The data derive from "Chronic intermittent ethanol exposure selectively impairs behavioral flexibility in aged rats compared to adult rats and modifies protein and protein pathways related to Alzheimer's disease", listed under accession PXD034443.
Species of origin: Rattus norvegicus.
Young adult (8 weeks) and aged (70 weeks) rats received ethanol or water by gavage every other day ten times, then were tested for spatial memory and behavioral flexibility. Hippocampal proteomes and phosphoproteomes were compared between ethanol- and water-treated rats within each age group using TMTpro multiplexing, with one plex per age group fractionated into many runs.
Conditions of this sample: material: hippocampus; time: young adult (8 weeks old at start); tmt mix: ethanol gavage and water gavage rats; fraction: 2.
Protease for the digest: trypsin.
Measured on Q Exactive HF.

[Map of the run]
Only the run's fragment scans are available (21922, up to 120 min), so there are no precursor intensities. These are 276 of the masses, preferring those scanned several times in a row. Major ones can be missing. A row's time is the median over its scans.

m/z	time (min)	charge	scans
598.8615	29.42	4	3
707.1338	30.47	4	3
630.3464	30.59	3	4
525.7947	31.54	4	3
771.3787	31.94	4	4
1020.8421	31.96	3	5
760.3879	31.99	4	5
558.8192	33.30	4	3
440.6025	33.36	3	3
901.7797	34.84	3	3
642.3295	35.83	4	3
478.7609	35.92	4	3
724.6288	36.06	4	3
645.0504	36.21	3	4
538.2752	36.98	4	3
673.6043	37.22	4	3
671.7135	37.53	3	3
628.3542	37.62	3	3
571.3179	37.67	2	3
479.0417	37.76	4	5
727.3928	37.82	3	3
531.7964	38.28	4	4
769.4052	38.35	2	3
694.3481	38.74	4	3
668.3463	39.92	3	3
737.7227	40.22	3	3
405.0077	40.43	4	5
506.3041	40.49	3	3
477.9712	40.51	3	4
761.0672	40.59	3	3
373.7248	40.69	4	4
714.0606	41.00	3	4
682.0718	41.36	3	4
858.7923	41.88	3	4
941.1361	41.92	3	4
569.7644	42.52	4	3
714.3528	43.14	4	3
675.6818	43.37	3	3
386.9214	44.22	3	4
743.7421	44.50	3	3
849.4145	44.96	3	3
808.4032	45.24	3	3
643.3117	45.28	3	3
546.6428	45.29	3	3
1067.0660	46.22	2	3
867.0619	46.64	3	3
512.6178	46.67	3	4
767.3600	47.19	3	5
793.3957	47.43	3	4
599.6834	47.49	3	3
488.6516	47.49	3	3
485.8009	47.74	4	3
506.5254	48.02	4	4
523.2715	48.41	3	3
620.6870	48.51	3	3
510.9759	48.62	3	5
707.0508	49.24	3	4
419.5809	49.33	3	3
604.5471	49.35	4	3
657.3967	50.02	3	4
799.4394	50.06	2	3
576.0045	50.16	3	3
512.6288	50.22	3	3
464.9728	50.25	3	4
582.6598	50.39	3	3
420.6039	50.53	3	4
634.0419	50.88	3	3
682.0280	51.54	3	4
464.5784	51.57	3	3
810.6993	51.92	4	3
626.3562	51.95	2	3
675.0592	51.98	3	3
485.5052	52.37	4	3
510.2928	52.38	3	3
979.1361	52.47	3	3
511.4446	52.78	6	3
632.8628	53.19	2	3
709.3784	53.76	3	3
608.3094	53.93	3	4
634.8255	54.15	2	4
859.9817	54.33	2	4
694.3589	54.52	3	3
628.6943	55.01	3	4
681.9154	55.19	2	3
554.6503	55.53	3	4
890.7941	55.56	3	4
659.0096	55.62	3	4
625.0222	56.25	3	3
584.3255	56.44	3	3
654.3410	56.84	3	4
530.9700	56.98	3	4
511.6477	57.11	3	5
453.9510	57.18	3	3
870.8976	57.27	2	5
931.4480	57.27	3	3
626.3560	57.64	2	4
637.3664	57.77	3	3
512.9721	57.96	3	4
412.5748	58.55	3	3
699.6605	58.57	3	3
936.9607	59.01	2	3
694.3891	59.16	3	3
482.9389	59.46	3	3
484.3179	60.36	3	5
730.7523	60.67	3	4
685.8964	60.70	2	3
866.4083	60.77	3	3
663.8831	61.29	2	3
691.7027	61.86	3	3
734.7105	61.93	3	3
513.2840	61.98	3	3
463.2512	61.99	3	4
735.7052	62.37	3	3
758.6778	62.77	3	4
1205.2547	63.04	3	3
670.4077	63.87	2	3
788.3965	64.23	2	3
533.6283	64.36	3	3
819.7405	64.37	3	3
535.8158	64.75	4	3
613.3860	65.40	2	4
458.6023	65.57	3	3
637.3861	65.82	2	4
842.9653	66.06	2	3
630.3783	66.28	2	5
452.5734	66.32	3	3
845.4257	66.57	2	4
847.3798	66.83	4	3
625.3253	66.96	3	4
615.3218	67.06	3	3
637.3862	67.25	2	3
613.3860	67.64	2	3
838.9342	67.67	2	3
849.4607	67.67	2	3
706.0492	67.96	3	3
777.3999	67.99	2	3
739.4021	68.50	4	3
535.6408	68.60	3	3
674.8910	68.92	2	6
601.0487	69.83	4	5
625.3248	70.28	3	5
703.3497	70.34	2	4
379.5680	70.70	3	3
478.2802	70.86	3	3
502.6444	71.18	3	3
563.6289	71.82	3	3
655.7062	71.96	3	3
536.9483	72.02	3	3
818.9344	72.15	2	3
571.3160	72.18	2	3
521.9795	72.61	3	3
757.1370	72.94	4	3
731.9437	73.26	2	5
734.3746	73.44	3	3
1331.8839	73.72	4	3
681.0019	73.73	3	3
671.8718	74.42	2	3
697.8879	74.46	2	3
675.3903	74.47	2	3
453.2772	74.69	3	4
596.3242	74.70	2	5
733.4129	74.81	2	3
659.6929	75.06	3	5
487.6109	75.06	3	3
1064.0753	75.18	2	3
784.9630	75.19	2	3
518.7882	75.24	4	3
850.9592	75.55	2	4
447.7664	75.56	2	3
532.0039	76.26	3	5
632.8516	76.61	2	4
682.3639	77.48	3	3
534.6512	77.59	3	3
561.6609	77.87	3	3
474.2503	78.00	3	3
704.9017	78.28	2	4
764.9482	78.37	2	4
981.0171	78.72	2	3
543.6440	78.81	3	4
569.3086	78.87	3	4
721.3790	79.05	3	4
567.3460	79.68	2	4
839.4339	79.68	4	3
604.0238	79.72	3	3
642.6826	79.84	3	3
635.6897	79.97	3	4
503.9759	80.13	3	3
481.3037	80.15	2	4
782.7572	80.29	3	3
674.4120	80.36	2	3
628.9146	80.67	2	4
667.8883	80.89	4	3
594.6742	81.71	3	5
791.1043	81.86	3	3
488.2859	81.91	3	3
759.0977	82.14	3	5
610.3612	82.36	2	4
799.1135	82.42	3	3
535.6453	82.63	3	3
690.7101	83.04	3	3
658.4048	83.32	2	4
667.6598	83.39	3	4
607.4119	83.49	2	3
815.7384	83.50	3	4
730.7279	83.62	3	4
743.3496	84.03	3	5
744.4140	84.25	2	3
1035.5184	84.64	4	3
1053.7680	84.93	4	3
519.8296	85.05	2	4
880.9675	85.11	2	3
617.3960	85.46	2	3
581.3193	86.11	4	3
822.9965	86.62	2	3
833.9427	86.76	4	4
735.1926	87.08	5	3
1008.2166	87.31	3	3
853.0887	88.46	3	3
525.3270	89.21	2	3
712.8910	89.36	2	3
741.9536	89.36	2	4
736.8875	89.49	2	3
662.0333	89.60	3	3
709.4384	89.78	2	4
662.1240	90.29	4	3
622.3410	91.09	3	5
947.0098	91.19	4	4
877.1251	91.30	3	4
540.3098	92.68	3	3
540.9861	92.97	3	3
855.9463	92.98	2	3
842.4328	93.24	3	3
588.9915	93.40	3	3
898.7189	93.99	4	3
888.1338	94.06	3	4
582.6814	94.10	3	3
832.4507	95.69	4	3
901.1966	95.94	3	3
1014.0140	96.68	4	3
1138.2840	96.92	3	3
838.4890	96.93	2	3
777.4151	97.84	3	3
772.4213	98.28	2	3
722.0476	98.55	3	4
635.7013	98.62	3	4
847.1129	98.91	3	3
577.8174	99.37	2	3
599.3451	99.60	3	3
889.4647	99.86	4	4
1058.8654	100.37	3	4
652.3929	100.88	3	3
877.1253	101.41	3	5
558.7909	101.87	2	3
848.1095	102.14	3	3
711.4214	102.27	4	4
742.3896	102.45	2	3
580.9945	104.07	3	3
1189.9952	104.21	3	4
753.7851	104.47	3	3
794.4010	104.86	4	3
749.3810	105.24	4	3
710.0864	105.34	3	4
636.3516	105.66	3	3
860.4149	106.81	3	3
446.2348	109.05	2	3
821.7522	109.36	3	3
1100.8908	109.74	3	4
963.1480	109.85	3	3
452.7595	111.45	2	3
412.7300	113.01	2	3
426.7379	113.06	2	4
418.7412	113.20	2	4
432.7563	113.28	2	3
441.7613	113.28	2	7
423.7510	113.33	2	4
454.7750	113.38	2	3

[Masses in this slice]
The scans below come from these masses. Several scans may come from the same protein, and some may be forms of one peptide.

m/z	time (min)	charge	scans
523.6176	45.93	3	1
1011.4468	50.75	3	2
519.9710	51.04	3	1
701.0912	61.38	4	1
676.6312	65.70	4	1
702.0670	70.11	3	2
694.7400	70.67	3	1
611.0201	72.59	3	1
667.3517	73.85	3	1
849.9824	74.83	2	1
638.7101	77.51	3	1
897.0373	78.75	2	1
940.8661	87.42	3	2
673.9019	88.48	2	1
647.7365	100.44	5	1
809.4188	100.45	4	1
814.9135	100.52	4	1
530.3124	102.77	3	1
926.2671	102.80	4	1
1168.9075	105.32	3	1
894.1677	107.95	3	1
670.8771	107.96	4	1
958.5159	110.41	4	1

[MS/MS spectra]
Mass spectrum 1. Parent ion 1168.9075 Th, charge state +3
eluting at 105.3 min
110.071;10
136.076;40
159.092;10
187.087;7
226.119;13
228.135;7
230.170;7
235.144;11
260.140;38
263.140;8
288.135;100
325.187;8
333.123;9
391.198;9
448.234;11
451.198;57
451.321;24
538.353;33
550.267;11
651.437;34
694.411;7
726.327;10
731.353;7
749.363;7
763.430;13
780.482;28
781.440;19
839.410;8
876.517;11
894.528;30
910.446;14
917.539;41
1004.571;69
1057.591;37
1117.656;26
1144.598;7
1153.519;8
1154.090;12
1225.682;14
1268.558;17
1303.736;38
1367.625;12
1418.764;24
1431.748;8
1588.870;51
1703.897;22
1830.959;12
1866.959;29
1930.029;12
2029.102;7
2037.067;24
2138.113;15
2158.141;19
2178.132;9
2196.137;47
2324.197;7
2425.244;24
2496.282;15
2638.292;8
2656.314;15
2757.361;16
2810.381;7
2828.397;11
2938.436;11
Peak labels: 451.32 = y1+, 538.35 = y2+, 651.44 = y3+, 780.48 = y4+, 917.54 = y5+, 1004.57 = y6+, 1117.66 = y7+, 1303.74 = y8+, 1418.76 = y9+, 1588.87 = y11+, 1703.90 = y12+, 1866.96 = y13+, 2037.07 = y15+, 2138.11 = y16+, 288.14 = b2+, 451.20 = b3+, 550.27 = b4+, 749.36 = b6+, 2638.29 = y21-NH3+, 2810.38 = y23-NH3+, 2938.44 = y24-NH3+, 731.35 = b6-H2O+, 260.14 = a2+, 228.14 = internal VQ, 235.14 = internal YV-CO, 263.14 = internal YV, 333.12 = internal ATC[+57.0215], 391.20 = internal YVQ, 110.07 = imm. H, 136.08 = imm. Y, 159.09 = imm. W
Peptide call: TWYVQATC[+57.0215]ATQGTGLYDGLDWLSHELSK[+304.2071]
Assignment confidence: 99%
Close rivals: nothing close

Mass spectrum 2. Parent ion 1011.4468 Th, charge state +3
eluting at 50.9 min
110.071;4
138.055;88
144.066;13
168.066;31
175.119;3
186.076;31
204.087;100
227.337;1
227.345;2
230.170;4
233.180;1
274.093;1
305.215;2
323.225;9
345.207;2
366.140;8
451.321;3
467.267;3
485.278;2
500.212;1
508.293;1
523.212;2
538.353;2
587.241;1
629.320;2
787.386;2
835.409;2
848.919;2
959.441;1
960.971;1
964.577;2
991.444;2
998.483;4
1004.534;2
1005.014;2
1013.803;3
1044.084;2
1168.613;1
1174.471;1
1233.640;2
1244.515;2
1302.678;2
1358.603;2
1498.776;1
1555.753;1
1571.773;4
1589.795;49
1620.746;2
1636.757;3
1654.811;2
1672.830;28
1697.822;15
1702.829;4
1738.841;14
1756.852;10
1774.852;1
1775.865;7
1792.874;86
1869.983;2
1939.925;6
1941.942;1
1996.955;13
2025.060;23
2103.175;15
Peak labels: no assignments
Peptide call: unassigned

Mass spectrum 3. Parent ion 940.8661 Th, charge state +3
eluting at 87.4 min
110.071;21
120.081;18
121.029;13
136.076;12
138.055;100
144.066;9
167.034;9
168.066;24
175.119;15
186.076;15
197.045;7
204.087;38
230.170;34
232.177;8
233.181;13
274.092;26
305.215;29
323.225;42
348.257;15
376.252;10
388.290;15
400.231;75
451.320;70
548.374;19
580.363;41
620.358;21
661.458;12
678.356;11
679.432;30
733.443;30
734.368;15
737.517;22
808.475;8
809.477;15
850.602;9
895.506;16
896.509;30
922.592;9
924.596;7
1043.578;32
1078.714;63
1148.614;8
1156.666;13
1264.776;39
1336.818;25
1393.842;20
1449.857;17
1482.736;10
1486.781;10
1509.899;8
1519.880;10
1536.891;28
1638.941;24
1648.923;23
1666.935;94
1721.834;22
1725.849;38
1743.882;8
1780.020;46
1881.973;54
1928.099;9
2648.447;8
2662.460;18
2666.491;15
Peak labels: 451.32 = y1+, 580.36 = y2+, 679.43 = y3+, 808.48 = y4+, 895.51 = y5+, 737.52 = b1+, 850.60 = b2+, 1078.71 = b4+, 1264.78 = b6+, 1449.86 = b9+, 1536.89 = b10+, 1725.85 = y14-NH3+, 120.08 = imm. F, 305.22 = intact tag
Peptide call: [+304.2071]-K[+304.2071]LLDGEAGGSELFSEVEK[+304.2071]
Assignment confidence: 99%
Close rivals: nothing close

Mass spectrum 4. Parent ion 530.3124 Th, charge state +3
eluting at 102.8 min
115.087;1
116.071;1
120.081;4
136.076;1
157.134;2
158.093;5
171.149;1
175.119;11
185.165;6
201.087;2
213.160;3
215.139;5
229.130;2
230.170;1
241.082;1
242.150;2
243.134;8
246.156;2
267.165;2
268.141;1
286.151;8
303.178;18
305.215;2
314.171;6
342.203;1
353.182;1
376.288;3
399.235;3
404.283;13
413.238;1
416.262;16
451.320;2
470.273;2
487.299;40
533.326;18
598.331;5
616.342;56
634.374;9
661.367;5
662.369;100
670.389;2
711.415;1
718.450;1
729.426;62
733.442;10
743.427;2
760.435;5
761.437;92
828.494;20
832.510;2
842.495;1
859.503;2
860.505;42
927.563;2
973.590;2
Peak labels: 175.12 = y1+, 246.16 = y2+, 303.18 = y3+, 416.26 = y4+, 487.30 = y5+, 616.34 = y6+, 729.43 = y7+, 828.49 = y8+, 927.56 = y9+, 404.28 = b1+, 533.33 = b2+, 662.37 = b3+, 761.44 = b4+, 860.51 = b5+, 973.59 = b6+, 158.09 = y1-NH3+, 229.13 = y2-NH3+, 286.15 = y3-NH3+, 399.24 = y4-NH3+, 470.27 = y5-NH3+, 598.33 = y6-H2O+, 711.42 = y7-H2O+, 743.43 = b4-H2O+, 842.50 = b5-H2O+, 376.29 = a1+, 634.37 = a3+, 733.44 = a4+, 832.51 = a5+, 185.17 = internal VL-CO, 201.09 = internal EA, 213.16 = internal VL, 215.14 = internal LE-CO, 242.15 = internal AIG, 243.13 = internal LE, 314.17 = internal LEA, 342.20 = internal VLE, 413.24 = internal VLEA, 305.22 = intact tag
Peptide call: [+304.2071]-VEEVVLEAIGAR
Assignment confidence: 99%
Close rivals: nothing close

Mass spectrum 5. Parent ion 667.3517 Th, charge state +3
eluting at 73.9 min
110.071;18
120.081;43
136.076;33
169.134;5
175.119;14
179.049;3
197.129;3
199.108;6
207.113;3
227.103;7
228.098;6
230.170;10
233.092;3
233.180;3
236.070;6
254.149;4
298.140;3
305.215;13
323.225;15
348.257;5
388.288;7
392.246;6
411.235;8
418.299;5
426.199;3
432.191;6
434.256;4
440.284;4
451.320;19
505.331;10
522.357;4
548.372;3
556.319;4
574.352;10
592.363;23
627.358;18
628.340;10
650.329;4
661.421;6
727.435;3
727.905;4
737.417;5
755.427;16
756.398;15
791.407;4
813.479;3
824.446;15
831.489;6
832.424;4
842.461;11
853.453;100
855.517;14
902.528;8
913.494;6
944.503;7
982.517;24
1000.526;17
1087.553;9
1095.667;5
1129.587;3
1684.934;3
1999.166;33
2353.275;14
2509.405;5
Peak labels: 175.12 = y1+, 556.32 = y5+, 627.36 = y6+, 756.40 = y7+, 853.45 = y8+, 1087.55 = y10+, 392.25 = b1+, 505.33 = b2+, 592.36 = b3+, 755.43 = b4+, 842.46 = b5+, 913.49 = b6+, 1000.53 = b7+, 411.24 = y4-NH3+, 574.35 = b3-H2O+, 737.42 = b4-H2O+, 824.45 = b5-H2O+, 982.52 = b7-H2O+, 1129.59 = b8-H2O+, 727.44 = a4+, 199.11 = internal PE-CO, 227.10 = internal PE, 254.15 = internal PGV, 298.14 = internal PEA, 426.20 = internal PEAQ, 120.08 = imm. F, 136.08 = imm. Y, 305.22 = intact tag
Peptide call: [+304.2071]-SLSYSASFPEAQPGVR
Assignment confidence: 99%
Close rivals: nothing close

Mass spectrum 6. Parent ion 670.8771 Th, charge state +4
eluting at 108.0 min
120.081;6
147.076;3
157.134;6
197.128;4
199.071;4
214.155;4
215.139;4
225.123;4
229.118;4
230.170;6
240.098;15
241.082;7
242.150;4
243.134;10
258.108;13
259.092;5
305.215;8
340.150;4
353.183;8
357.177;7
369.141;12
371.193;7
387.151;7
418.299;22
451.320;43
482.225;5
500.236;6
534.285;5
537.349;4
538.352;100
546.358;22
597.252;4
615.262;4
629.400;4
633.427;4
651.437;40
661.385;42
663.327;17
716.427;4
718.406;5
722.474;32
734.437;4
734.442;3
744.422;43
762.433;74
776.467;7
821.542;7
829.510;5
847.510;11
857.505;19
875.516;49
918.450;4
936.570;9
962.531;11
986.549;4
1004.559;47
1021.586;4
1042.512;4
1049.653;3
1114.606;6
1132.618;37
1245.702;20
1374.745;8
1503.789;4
Peak labels: 451.32 = y1+, 538.35 = y2+, 651.44 = y3+, 722.47 = y4+, 821.54 = y5+, 936.57 = y6+, 1049.65 = y7+, 718.41 = y10++, 418.30 = b1+, 546.36 = b2+, 661.39 = b3+, 762.43 = b4+, 875.52 = b5+, 1004.56 = b6+, 1132.62 = b7+, 1245.70 = b8+, 1374.75 = b9+, 1503.79 = b10+, 633.43 = y3-H2O+, 744.42 = b4-H2O+, 857.51 = b5-H2O+, 986.55 = b6-H2O+, 1114.61 = b7-H2O+, 734.44 = a4+, 197.13 = internal TL-H2O, 214.16 = internal QI-CO, 215.14 = internal TL, 225.12 = internal LE-H2O, 229.12 = internal LD, 240.10 = internal EQ-H2O, 241.08 = internal EE-H2O, 242.15 = internal QI, 243.13 = internal LE, 258.11 = internal EQ, 259.09 = internal EE, 353.18 = internal LEQ-H2O, 357.18 = internal QLD, 369.14 = internal EEQ-H2O, 371.19 = internal LEQ, 387.15 = internal EEQ, 500.24 = internal EQIE, 305.22 = intact tag
Peptide call: [+304.2071]-LQDTLEQIEEQLDVALSK[+304.2071]
Assignment confidence: 99%
Close rivals: nothing close
Looks chimeric with: [+304.2071]-NDEVSSLDAFLDLIR/3 at m/z 671.03, with 534.29 = b2+, 629.40 = y5+, 663.33 = b3+, 776.47 = y6+, 847.51 = y7+, 962.53 = y8+

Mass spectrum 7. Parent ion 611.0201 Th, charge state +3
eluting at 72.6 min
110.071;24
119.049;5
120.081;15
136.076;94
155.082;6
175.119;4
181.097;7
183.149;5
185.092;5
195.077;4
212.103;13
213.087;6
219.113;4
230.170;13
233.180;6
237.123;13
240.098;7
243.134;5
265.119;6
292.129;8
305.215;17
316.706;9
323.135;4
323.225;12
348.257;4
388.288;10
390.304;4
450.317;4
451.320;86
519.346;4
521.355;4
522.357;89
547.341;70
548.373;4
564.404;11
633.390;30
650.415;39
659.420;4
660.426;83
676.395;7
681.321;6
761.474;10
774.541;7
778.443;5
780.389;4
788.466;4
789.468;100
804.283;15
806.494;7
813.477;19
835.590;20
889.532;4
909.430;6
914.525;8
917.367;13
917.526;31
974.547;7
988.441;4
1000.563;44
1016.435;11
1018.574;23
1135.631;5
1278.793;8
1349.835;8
Peak labels: 451.32 = y1+, 522.36 = y2+, 650.42 = y3+, 813.48 = y4+, 914.53 = y5+, 547.34 = b2+, 660.43 = b3+, 789.47 = b4+, 917.53 = b5+, 1018.57 = b6+, 633.39 = y3-NH3+, 1000.56 = b6-H2O+, 390.30 = a1+, 519.35 = a2+, 761.47 = a4+, 889.53 = a5+, 237.12 = internal TY-CO, 243.13 = internal EL, 265.12 = internal TY, 292.13 = internal YQ, 136.08 = imm. Y, 305.22 = intact tag
Peptide call: [+304.2071]-LELEQTYQAK[+304.2071]
Assignment confidence: 99%
Close rivals: nothing close

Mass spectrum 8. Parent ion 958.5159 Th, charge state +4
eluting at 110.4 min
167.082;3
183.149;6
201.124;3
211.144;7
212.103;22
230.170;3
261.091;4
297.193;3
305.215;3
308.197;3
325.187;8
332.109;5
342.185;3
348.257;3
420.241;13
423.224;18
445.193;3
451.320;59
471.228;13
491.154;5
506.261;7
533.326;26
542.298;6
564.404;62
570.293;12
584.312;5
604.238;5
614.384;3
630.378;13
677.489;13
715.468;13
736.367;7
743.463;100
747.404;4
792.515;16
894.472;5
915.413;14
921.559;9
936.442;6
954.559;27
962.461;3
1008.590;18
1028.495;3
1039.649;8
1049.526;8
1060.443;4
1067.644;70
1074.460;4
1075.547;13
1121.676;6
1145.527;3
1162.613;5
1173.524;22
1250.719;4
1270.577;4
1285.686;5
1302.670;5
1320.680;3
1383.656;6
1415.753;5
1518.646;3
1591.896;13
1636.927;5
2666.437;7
Peak labels: 451.32 = y1+, 564.40 = y2+, 677.49 = y3+, 792.52 = y4+, 921.56 = y5+, 1008.59 = y6+, 1121.68 = y7+, 1250.72 = y8+, 1591.90 = y11+, 420.24 = b1+, 533.33 = b2+, 630.38 = b3+, 743.46 = b4+, 954.56 = b6+, 1067.64 = b7+, 1636.93 = b12+, 2666.44 = y21-H3PO4+, 715.47 = a4+, 1039.65 = a7+, 183.15 = internal IP-CO, 201.12 = internal LS, 211.14 = internal IP, 212.10 = internal PN, 261.09 = internal ME, 308.20 = internal PIP, 325.19 = internal IPN, 332.11 = internal SED, 342.19 = internal PLM, 423.22 = internal PPLD, 445.19 = internal LSED, 471.23 = internal PLME, 491.15 = internal PS[+79.9663]PE, 570.29 = internal PPLDF, 584.31 = internal PLMEL, 604.24 = internal PS[+79.9663]PEL, 305.22 = intact tag
Peptide call: [+304.2071]-DIPIPNLPPLDFPS[+79.9663]PELPLMELSEDILK[+304.2071]
Assignment confidence: 99%
Close rivals: nothing close

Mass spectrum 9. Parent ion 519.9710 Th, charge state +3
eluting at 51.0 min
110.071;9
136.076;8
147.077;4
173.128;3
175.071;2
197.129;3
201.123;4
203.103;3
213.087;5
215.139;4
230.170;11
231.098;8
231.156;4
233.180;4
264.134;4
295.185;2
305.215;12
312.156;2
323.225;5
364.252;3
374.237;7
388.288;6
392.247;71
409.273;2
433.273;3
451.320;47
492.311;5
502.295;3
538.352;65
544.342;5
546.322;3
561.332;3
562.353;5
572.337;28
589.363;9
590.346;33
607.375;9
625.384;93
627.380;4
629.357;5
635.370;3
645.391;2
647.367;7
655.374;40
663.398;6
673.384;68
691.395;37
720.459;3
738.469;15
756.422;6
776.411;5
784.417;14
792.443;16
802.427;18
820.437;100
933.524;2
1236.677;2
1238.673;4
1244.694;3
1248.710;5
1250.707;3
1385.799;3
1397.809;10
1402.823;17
Peak labels: 451.32 = y1+, 538.35 = y2+, 625.38 = y3+, 738.47 = y4+, 392.25 = b1+, 590.35 = b3+, 691.40 = b4+, 820.44 = b5+, 933.52 = b6+, 607.38 = y3-H2O+, 720.46 = y4-H2O+, 572.34 = b3-H2O+, 673.38 = b4-H2O+, 802.43 = b5-H2O+, 364.25 = a1+, 562.35 = a3+, 663.40 = a4+, 792.44 = a5+, 147.08 = internal SS-CO, 173.13 = internal LS-CO, 175.07 = internal SS, 201.12 = internal LS, 203.10 = internal TT, 213.09 = internal TE-H2O, 231.10 = internal TE, 305.22 = intact tag
Peptide call: [+304.2071]-SPTTELSSK[+304.2071]
Assignment confidence: 99%
Close rivals: nothing close

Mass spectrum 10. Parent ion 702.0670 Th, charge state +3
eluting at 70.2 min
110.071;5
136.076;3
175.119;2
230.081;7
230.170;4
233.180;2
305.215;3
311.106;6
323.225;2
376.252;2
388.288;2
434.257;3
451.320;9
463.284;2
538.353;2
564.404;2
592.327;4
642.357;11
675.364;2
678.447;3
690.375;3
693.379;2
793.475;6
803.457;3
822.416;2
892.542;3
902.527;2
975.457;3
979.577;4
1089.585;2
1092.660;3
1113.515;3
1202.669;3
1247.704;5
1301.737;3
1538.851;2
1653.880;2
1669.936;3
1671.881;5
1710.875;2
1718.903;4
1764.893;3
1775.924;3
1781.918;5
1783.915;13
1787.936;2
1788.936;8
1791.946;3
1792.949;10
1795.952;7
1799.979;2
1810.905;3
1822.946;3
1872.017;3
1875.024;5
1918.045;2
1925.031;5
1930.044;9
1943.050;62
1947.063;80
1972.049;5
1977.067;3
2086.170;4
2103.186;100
Peak labels: no assignments
Peptide call: not identified

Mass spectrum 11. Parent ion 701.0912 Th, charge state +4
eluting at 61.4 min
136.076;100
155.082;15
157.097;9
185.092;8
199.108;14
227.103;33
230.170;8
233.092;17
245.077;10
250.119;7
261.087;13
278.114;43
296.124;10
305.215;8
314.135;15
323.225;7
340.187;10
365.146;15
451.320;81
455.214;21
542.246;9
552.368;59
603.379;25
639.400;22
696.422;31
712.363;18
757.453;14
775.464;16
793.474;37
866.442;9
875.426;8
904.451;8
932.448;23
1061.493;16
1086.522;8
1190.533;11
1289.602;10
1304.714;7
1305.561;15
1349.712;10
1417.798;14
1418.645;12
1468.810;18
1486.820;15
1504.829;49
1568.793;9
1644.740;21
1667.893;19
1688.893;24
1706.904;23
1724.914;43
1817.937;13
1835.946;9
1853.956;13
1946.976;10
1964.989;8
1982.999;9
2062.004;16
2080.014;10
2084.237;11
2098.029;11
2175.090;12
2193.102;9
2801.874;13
Peak labels: 451.32 = y1+, 552.37 = y2+, 639.40 = y3+, 696.42 = y4+, 793.47 = y5+, 1304.71 = y9+, 1417.80 = y10+, 1504.83 = y11+, 1667.89 = y12+, 1724.91 = y13+, 1853.96 = y14+, 1983.00 = y15+, 2098.03 = y16+, 278.11 = b2+, 365.15 = b3+, 775.46 = y5-H2O+, 1486.82 = y11-H2O+, 1706.90 = y13-H2O+, 1835.95 = y14-H2O+, 1964.99 = y15-H2O+, 2080.01 = y16-H2O+, 2193.10 = y17-H2O+, 261.09 = b2-NH3+, 250.12 = a2+, 155.08 = internal PG, 157.10 = internal SP-CO, 185.09 = internal SP, 199.11 = internal PE-CO, 227.10 = internal PE, 245.08 = internal DE, 296.12 = internal SPE-H2O, 314.14 = internal SPE, 340.19 = internal PEL, 455.21 = internal PELD, 136.08 = imm. Y, 305.22 = intact tag
Peptide call: YNSPELDEEGYSIRPEEPGSTK[+304.2071]
Assignment confidence: 99%
Close rivals: nothing close

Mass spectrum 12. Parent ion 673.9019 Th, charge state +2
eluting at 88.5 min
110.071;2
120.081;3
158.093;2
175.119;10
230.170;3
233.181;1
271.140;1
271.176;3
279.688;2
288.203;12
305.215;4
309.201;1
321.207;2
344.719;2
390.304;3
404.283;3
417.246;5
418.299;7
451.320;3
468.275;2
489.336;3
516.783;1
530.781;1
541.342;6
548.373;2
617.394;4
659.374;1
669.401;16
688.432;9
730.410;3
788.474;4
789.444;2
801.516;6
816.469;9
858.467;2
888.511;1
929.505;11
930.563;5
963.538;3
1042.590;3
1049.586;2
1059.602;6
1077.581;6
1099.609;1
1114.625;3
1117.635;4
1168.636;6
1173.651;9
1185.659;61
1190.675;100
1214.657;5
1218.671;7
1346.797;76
Peak labels: 175.12 = y1+, 288.20 = y2+, 417.25 = y3+, 659.37 = y5+, 730.41 = y6+, 858.47 = y7+, 929.51 = y8+, 418.30 = b1+, 489.34 = b2+, 617.39 = b3+, 688.43 = b4+, 801.52 = b5+, 930.56 = b6+, 1059.60 = b7+, 158.09 = y1-NH3+, 271.18 = y2-NH3+, 390.30 = a1+, 1346.80 = p+, 271.14 = internal AQA, 305.22 = intact tag
Peptide call: [+304.2071]-IAQALEELR
Assignment confidence: 99%
Close rivals: nothing close

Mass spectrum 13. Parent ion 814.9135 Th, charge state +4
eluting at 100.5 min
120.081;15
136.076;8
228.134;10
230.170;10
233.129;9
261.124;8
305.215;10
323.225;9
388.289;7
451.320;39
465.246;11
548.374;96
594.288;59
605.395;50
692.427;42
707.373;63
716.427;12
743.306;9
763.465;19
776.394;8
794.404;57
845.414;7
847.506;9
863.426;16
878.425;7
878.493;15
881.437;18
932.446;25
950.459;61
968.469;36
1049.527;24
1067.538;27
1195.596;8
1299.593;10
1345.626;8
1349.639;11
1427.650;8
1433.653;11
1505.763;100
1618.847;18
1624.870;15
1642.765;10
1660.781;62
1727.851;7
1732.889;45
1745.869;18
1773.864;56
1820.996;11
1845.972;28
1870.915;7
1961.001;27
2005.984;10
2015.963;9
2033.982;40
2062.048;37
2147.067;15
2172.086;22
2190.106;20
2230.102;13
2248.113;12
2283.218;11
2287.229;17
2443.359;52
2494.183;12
Peak labels: 451.32 = y1+, 548.37 = y2+, 605.40 = y3+, 692.43 = y4+, 763.47 = y5+, 878.49 = y6+, 1961.00 = y15+, 2062.05 = y16+, 2190.11 = y17+, 465.25 = b1+, 594.29 = b2+, 707.37 = b3+, 794.40 = b4+, 881.44 = b5+, 968.47 = b6+, 1067.54 = b7+, 1195.60 = b8+, 1433.65 = b10+, 1660.78 = b12+, 1773.86 = b13+, 1870.92 = b14+, 2033.98 = b15+, 2147.07 = b16+, 2248.11 = b17+, 2494.18 = b19+, 2172.09 = y17-H2O+, 776.39 = b4-H2O+, 863.43 = b5-H2O+, 950.46 = b6-H2O+, 1049.53 = b7-H2O+, 1642.77 = b12-H2O+, 2015.96 = b15-H2O+, 2230.10 = b17-H2O+, 1745.87 = a13+, 2005.98 = a15+, 228.13 = internal VQ, 233.13 = internal PY-CO, 261.12 = internal PY, 136.08 = imm. Y, 305.22 = intact tag
Peptide call: [+304.2071]-C[+57.0215]ELSSSVQTDINLPYLTMDASGPK[+304.2071] and a sodium ion in place of a proton (+21.982 Da), position not fixed by the fragments
Assignment confidence: 90%
Close rivals: nothing close

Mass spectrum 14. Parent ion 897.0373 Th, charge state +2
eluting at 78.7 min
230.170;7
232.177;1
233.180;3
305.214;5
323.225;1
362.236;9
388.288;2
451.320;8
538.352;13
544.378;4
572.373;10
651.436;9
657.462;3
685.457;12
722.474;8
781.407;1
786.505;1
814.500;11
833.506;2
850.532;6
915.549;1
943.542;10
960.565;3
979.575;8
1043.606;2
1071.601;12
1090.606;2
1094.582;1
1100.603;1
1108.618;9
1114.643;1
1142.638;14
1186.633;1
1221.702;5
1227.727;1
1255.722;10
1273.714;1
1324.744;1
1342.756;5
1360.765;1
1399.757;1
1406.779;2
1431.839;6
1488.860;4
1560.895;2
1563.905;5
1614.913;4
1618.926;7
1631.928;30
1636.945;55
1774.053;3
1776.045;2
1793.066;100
Peak labels: 451.32 = y1+, 538.35 = y2+, 651.44 = y3+, 722.47 = y4+, 850.53 = y5+, 979.58 = y6+, 1108.62 = y7+, 1221.70 = y8+, 1431.84 = y10+, 362.24 = b1+, 572.37 = b3+, 685.46 = b4+, 814.50 = b5+, 943.54 = b6+, 1071.60 = b7+, 1142.64 = b8+, 1255.72 = b9+, 1342.76 = b10+, 833.51 = y5-NH3+, 1090.61 = y7-H2O+, 1324.74 = b10-H2O+, 544.38 = a3+, 657.46 = a4+, 786.51 = a5+, 915.55 = a6+, 1043.61 = a7+, 1114.64 = a8+, 1227.73 = a9+, 1793.07 = p+, 305.21 = intact tag
Peptide call: [+304.2071]-GPLLEEQALSK[+304.2071]
Assignment confidence: 99%
Close rivals: nothing close

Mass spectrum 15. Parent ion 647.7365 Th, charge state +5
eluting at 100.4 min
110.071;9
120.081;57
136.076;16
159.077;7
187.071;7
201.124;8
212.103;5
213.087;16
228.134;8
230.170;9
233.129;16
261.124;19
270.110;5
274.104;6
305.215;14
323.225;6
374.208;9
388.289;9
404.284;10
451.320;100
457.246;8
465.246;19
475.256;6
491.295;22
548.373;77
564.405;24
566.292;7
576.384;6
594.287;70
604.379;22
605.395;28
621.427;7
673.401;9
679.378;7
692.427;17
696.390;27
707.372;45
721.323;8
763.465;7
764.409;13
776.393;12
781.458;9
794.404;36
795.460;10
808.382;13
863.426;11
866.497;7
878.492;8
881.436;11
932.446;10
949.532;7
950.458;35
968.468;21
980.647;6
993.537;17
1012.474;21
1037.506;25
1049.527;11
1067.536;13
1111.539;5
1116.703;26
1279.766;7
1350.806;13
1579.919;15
Compared with scan 13, the neutral mass is about 21.98 Da lighter. Shared peaks include scan 13's b6+, b7+, y1+, y2+, y3+, y4+, y5+ and y6+.
Peak labels: 451.32 = y1+, 548.37 = y2+, 605.40 = y3+, 692.43 = y4+, 763.47 = y5+, 878.49 = y6+, 465.25 = b1+, 594.29 = b2+, 707.37 = b3+, 794.40 = b4+, 881.44 = b5+, 968.47 = b6+, 1067.54 = b7+, 776.39 = b4-H2O+, 863.43 = b5-H2O+, 950.46 = b6-H2O+, 1049.53 = b7-H2O+, 566.29 = a2+, 679.38 = a3+, 159.08 = internal AS, 187.07 = internal DA, 201.12 = internal LS, 228.13 = internal VQ, 233.13 = internal PY-CO, 261.12 = internal PY, 274.10 = internal DAS, 374.21 = internal LPY, 475.26 = internal PYLT, 721.32 = internal PYLTMD, 136.08 = imm. Y, 305.22 = intact tag
Peptide call: [+304.2071]-C[+57.0215]ELSSSVQTDINLPYLTMDASGPK[+304.2071]
Assignment confidence: 99%
Close rivals: nothing close

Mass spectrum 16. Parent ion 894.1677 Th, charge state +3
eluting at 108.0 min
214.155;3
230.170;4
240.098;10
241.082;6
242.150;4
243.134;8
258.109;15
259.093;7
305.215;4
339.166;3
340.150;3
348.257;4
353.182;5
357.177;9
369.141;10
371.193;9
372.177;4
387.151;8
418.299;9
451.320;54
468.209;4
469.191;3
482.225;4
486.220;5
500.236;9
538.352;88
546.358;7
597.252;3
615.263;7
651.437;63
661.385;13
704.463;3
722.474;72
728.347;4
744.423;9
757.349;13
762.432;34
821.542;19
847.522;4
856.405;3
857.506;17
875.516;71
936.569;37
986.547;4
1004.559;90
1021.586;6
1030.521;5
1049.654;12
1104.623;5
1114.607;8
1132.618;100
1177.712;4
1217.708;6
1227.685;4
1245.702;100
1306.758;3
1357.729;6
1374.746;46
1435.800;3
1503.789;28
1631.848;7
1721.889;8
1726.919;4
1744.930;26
The same neutral mass as scan 6, in a different charge state and at about the same time. The peaks in common include scan 6's b10+, y1+, y2+, y3+, y4+, y5+, y6+ and y7+.
Peak labels: 451.32 = y1+, 538.35 = y2+, 651.44 = y3+, 722.47 = y4+, 821.54 = y5+, 936.57 = y6+, 1049.65 = y7+, 1177.71 = y8+, 1306.76 = y9+, 1435.80 = y10+, 418.30 = b1+, 546.36 = b2+, 661.39 = b3+, 762.43 = b4+, 875.52 = b5+, 1004.56 = b6+, 1132.62 = b7+, 1245.70 = b8+, 1374.75 = b9+, 1503.79 = b10+, 1631.85 = b11+, 1744.93 = b12+, 704.46 = y4-H2O+, 744.42 = b4-H2O+, 857.51 = b5-H2O+, 986.55 = b6-H2O+, 1114.61 = b7-H2O+, 1227.69 = b8-H2O+, 1357.73 = b9-NH3+, 1726.92 = b12-H2O+, 847.52 = a5+, 1104.62 = a7+, 1217.71 = a8+, 214.16 = internal QI-CO, 240.10 = internal EQ-H2O, 241.08 = internal EE-H2O, 242.15 = internal QI, 243.13 = internal LE, 258.11 = internal EQ, 259.09 = internal EE, 353.18 = internal LEQ-H2O, 357.18 = internal QLD, 369.14 = internal EEQ-H2O, 371.19 = internal LEQ, 372.18 = internal IEE, 387.15 = internal EEQ, 486.22 = internal EQLD, 500.24 = internal EQIE, 305.22 = intact tag
Peptide call: [+304.2071]-LQDTLEQIEEQLDVALSK[+304.2071]
Assignment confidence: 99%
Close rivals: nothing close

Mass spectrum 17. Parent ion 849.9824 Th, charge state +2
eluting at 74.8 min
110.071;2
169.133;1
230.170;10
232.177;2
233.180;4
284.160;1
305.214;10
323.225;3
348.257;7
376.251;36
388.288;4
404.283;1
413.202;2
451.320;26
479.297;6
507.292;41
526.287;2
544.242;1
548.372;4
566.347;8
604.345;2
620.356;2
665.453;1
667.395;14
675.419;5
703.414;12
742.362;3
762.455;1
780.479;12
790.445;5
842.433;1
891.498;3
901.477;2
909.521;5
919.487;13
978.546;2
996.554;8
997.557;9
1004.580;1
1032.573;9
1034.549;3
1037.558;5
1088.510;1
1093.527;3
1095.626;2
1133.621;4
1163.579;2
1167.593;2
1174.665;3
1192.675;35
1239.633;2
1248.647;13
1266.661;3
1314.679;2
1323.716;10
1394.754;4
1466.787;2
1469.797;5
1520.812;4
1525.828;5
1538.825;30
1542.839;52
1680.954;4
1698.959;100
Peak labels: 451.32 = y1+, 566.35 = y2+, 667.40 = y3+, 780.48 = y4+, 909.52 = y5+, 996.55 = y6+, 1095.63 = y7+, 1192.68 = y8+, 1323.72 = y9+, 376.25 = b1+, 507.29 = b2+, 604.35 = b3+, 703.41 = b4+, 790.45 = b5+, 919.49 = b6+, 1032.57 = b7+, 1133.62 = b8+, 1248.65 = b9+, 978.55 = y6-H2O+, 1174.67 = y8-H2O+, 901.48 = b6-H2O+, 348.26 = a1+, 479.30 = a2+, 675.42 = a4+, 762.46 = a5+, 891.50 = a6+, 1004.58 = a7+, 1698.96 = p+, 284.16 = internal PVS, 413.20 = internal PVSE, 526.29 = internal PVSEL, 305.21 = intact tag, 997.56 = y6+ isotope
Peptide call: [+304.2071]-AMPVSELTDK[+304.2071]
Assignment confidence: 99%
Close rivals: nothing close

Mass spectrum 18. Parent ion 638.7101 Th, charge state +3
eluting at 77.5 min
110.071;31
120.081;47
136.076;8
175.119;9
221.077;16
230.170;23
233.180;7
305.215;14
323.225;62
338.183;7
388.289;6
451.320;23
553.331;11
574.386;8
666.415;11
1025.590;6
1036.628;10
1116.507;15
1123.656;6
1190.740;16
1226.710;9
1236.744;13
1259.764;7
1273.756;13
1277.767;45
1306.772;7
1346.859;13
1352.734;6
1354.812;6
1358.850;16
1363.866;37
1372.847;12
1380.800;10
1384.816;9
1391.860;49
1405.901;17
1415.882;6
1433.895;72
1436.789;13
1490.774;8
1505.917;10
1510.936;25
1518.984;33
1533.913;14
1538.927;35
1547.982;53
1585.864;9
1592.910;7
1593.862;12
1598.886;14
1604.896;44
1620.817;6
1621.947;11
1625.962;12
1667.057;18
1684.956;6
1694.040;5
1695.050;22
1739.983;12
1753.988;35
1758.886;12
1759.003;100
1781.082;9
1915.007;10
Peak labels: no assignments
Peptide call: none found

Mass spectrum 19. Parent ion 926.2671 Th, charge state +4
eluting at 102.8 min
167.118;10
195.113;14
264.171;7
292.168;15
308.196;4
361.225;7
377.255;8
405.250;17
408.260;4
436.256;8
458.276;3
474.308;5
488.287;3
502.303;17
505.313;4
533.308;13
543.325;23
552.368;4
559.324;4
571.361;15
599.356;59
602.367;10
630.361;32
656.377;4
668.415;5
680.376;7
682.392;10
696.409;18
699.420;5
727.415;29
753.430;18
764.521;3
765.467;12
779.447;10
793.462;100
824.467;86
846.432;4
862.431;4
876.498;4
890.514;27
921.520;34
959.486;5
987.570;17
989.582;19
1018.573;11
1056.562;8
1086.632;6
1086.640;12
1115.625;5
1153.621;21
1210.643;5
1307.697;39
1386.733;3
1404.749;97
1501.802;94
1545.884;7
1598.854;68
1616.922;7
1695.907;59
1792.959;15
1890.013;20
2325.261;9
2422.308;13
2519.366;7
Peak labels: 543.33 = y5+, 846.43 = y8+, 1056.56 = y10+, 1153.62 = y11+, 1210.64 = y12+, 1307.70 = y13+, 1404.75 = y14+, 1501.80 = y15+, 1598.85 = y16+, 1695.91 = y17+, 1792.96 = y18+, 1890.01 = y19+, 2325.26 = y24+, 2422.31 = y25+, 2519.37 = y26+, 488.29 = b5+, 682.39 = b7+, 779.45 = b8+, 876.50 = b9+, 989.58 = b10+, 1086.63 = b11+, 1386.73 = y14-H2O+, 167.12 = internal PP-CO, 195.11 = internal PP, 292.17 = internal PPP, 308.20 = internal PPL, 405.25 = internal PPPL, 436.26 = internal PPLGA, 502.30 = internal PPPPL, 533.31 = internal PPPLGA, 559.32 = internal PPPPLG, 599.36 = internal PPPPPL
Peptide call: PVPPPPPPPLPPPPPPLGAPPPPPPPGPPISTDAPSLR
Assignment confidence: 99%
Close rivals: nothing close

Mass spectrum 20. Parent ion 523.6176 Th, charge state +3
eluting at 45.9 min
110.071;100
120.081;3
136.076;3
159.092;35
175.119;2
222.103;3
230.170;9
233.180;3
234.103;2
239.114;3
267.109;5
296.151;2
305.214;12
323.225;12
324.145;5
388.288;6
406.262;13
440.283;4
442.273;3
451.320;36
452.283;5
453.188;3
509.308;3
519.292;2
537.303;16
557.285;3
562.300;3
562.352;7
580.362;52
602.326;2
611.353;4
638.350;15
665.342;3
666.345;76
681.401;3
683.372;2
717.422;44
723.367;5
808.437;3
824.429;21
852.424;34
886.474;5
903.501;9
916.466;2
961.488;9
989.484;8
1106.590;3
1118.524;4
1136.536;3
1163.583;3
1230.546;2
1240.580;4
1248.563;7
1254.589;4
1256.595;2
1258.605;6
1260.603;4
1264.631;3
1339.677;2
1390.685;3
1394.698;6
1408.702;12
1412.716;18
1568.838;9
Peak labels: 451.32 = y1+, 580.36 = y2+, 717.42 = y3+, 903.50 = y4+, 1163.58 = y6+, 406.26 = b1+, 537.30 = b2+, 666.35 = b3+, 852.42 = b4+, 989.48 = b5+, 1118.52 = b6+, 562.35 = y2-H2O+, 886.47 = y4-NH3+, 519.29 = b2-H2O+, 509.31 = a2+, 638.35 = a3+, 824.43 = a4+, 961.49 = a5+, 1568.84 = p+, 239.11 = internal HE-CO, 267.11 = internal HE, 296.15 = internal WH-CO, 324.15 = internal WH, 453.19 = internal EWH, 110.07 = imm. H, 159.09 = imm. W, 305.21 = intact tag
Peptide call: [+304.2071]-TMEWHEK[+304.2071]
Assignment confidence: 99%
Close rivals: nothing close

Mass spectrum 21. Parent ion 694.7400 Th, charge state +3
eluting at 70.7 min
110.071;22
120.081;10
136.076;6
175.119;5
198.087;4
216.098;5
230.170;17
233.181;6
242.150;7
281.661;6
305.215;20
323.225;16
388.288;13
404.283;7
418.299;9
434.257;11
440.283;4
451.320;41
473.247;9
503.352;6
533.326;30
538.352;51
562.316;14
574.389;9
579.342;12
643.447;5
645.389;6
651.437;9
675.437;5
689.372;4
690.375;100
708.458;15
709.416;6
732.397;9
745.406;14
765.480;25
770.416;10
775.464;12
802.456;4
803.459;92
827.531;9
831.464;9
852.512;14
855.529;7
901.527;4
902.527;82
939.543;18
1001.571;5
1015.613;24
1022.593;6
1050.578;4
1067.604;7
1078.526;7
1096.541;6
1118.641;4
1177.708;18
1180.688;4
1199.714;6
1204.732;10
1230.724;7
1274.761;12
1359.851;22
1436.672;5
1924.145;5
Peak labels: 451.32 = y1+, 538.35 = y2+, 651.44 = y3+, 708.46 = y4+, 765.48 = y5+, 852.51 = y6+, 939.54 = y7+, 1067.60 = y8+, 1180.69 = y9+, 434.26 = b1+, 562.32 = b2+, 690.38 = b3+, 803.46 = b4+, 902.53 = b5+, 1015.61 = b6+, 1050.58 = y8-NH3+, 775.46 = a4+, 198.09 = internal QS-H2O, 216.10 = internal QS, 242.15 = internal QI, 305.22 = intact tag
Peptide call: [+304.2071]-EQQIVIQSSGGLSK[+304.2071]
Assignment confidence: 99%
Close rivals: nothing close

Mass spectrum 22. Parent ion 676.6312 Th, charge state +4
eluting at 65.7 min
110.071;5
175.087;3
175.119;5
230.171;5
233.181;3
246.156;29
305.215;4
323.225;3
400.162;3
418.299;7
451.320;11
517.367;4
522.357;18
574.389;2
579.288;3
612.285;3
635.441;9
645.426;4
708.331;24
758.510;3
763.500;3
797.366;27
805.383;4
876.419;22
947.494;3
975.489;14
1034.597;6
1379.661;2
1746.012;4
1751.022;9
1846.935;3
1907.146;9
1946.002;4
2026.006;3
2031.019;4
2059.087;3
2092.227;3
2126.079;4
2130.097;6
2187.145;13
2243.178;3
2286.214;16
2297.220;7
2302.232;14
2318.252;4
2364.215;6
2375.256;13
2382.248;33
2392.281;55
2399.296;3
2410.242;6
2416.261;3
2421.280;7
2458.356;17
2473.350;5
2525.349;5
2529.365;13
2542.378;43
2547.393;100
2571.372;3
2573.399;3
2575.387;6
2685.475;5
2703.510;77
Peak labels: no assignments
Peptide call: unidentified

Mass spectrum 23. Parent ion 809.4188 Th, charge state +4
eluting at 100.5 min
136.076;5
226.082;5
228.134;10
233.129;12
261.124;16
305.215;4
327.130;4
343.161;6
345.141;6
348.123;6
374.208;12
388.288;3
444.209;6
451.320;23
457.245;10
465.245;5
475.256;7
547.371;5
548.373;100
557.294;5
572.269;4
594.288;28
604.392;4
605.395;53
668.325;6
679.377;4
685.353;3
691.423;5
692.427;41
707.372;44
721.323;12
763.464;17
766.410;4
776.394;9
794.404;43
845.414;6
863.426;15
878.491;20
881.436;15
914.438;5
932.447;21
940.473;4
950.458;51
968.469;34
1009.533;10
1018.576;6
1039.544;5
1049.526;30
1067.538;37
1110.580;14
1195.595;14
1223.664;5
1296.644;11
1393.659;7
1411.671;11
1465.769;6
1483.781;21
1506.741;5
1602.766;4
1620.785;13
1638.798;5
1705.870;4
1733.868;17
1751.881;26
Same neutral mass as scan 15, at another charge and at about the same time. The peaks in common include that scan's b6+, b7+, y1+, y2+, y3+, y4+, y5+ and y6+.
Peak labels: 451.32 = y1+, 548.37 = y2+, 605.40 = y3+, 692.43 = y4+, 763.46 = y5+, 878.49 = y6+, 1009.53 = y7+, 1110.58 = y8+, 1223.66 = y9+, 1483.78 = y11+, 465.25 = b1+, 594.29 = b2+, 707.37 = b3+, 794.40 = b4+, 881.44 = b5+, 968.47 = b6+, 1067.54 = b7+, 1195.60 = b8+, 1296.64 = b9+, 1411.67 = b10+, 1638.80 = b12+, 1751.88 = b13+, 685.35 = y10-NH3++, 1465.77 = y11-H2O+, 776.39 = b4-H2O+, 863.43 = b5-H2O+, 950.46 = b6-H2O+, 1049.53 = b7-H2O+, 1393.66 = b10-H2O+, 1506.74 = b11-H2O+, 1620.79 = b12-H2O+, 1733.87 = b13-H2O+, 679.38 = a3+, 766.41 = a4+, 940.47 = a6+, 1039.54 = a7+, 228.13 = internal VQ, 233.13 = internal PY-CO, 261.12 = internal PY, 327.13 = internal QTD-H2O, 343.16 = internal DIN, 345.14 = internal QTD, 348.12 = internal TMD, 374.21 = internal LPY, 444.21 = internal VQTD, 475.26 = internal PYLT, 721.32 = internal PYLTMD, 136.08 = imm. Y, 305.22 = intact tag
Peptide call: [+304.2071]-C[+57.0215]ELSSSVQTDINLPYLTMDASGPK[+304.2071]
Assignment confidence: 99%
Close rivals: nothing close

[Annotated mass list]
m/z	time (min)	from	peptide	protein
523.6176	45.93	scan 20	[+304.2071]-TMEWHEK[+304.2071]	Vps50
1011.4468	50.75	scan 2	no label	-
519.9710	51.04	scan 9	[+304.2071]-SPTTELSSK[+304.2071]	Wipf3
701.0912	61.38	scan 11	YNSPELDEEGYSIRPEEPGSTK[+304.2071]	Sgip1
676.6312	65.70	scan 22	no label	-
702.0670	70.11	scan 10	no label	-
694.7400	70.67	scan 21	[+304.2071]-EQQIVIQSSGGLSK[+304.2071]	Hspa9
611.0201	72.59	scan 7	[+304.2071]-LELEQTYQAK[+304.2071]	Lmnb2
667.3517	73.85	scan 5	[+304.2071]-SLSYSASFPEAQPGVR	Mast4
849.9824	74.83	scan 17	[+304.2071]-AMPVSELTDK[+304.2071]	Arf5
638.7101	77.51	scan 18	no label	-
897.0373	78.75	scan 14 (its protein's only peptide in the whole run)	[+304.2071]-GPLLEEQALSK[+304.2071]	Fam98b (rests on one peptide)
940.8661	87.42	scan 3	[+304.2071]-K[+304.2071]LLDGEAGGSELFSEVEK[+304.2071]	Palm3
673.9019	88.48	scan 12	[+304.2071]-IAQALEELR	Lmnb2
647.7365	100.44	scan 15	[+304.2071]-C[+57.0215]ELSSSVQTDINLPYLTMDASGPK[+304.2071]	Hspa9
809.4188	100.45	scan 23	[+304.2071]-C[+57.0215]ELSSSVQTDINLPYLTMDASGPK[+304.2071]	Hspa9
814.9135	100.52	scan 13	[+304.2071]-C[+57.0215]ELSSSVQTDINLPYLTMDASGPK[+304.2071] and a sodium ion in place of a proton (+21.982 Da), position not fixed by the fragments	Hspa9
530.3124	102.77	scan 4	[+304.2071]-VEEVVLEAIGAR	Palm3
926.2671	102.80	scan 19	PVPPPPPPPLPPPPPPLGAPPPPPPPGPPISTDAPSLR	Wipf3
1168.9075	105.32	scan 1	TWYVQATC[+57.0215]ATQGTGLYDGLDWLSHELSK[+304.2071]	Arf5
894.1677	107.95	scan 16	[+304.2071]-LQDTLEQIEEQLDVALSK[+304.2071]	Vps50
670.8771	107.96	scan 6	[+304.2071]-LQDTLEQIEEQLDVALSK[+304.2071]	Vps50
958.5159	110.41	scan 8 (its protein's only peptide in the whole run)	[+304.2071]-DIPIPNLPPLDFPS[+79.9663]PELPLMELSEDILK[+304.2071]	Nrbf2 (rests on one peptide)

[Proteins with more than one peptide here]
- Scans 1 and 17: 2 peptides of ADP-ribosylation factor 5 (Arf5, P84083). These scans cover residues 133-142 and 152-179 of its 180 residues.
- Scans 3 and 4: 2 peptides of RCG51505, isoform CRA_a (Palm3, A6IYB5). These scans cover residues 254-265 and 574-591 of its 733 residues.
- Scans 6, 16 and 20: 2 peptides of Syndetin (Vps50, F1LSG8). These scans cover residues 226-243 and 342-348 of its 964 residues.
- Scans 7 and 12: 2 peptides of Lamin B2 (Lmnb2, A0A8I5ZMS1). These scans cover residues 252-260 and 272-281 of its 585 residues.
- Scans 9 and 19: 2 peptides of WAS/WASL-interacting protein family member 3 (Wipf3, Q9Z0G8). These scans cover residues 2-39 and 394-402 of its 485 residues.
- Scans 13, 15, 21 and 23: 2 peptides of Stress-70 protein, mitochondrial (Hspa9, P48721). These scans cover residues 317-340 and 542-555 of its 679 residues.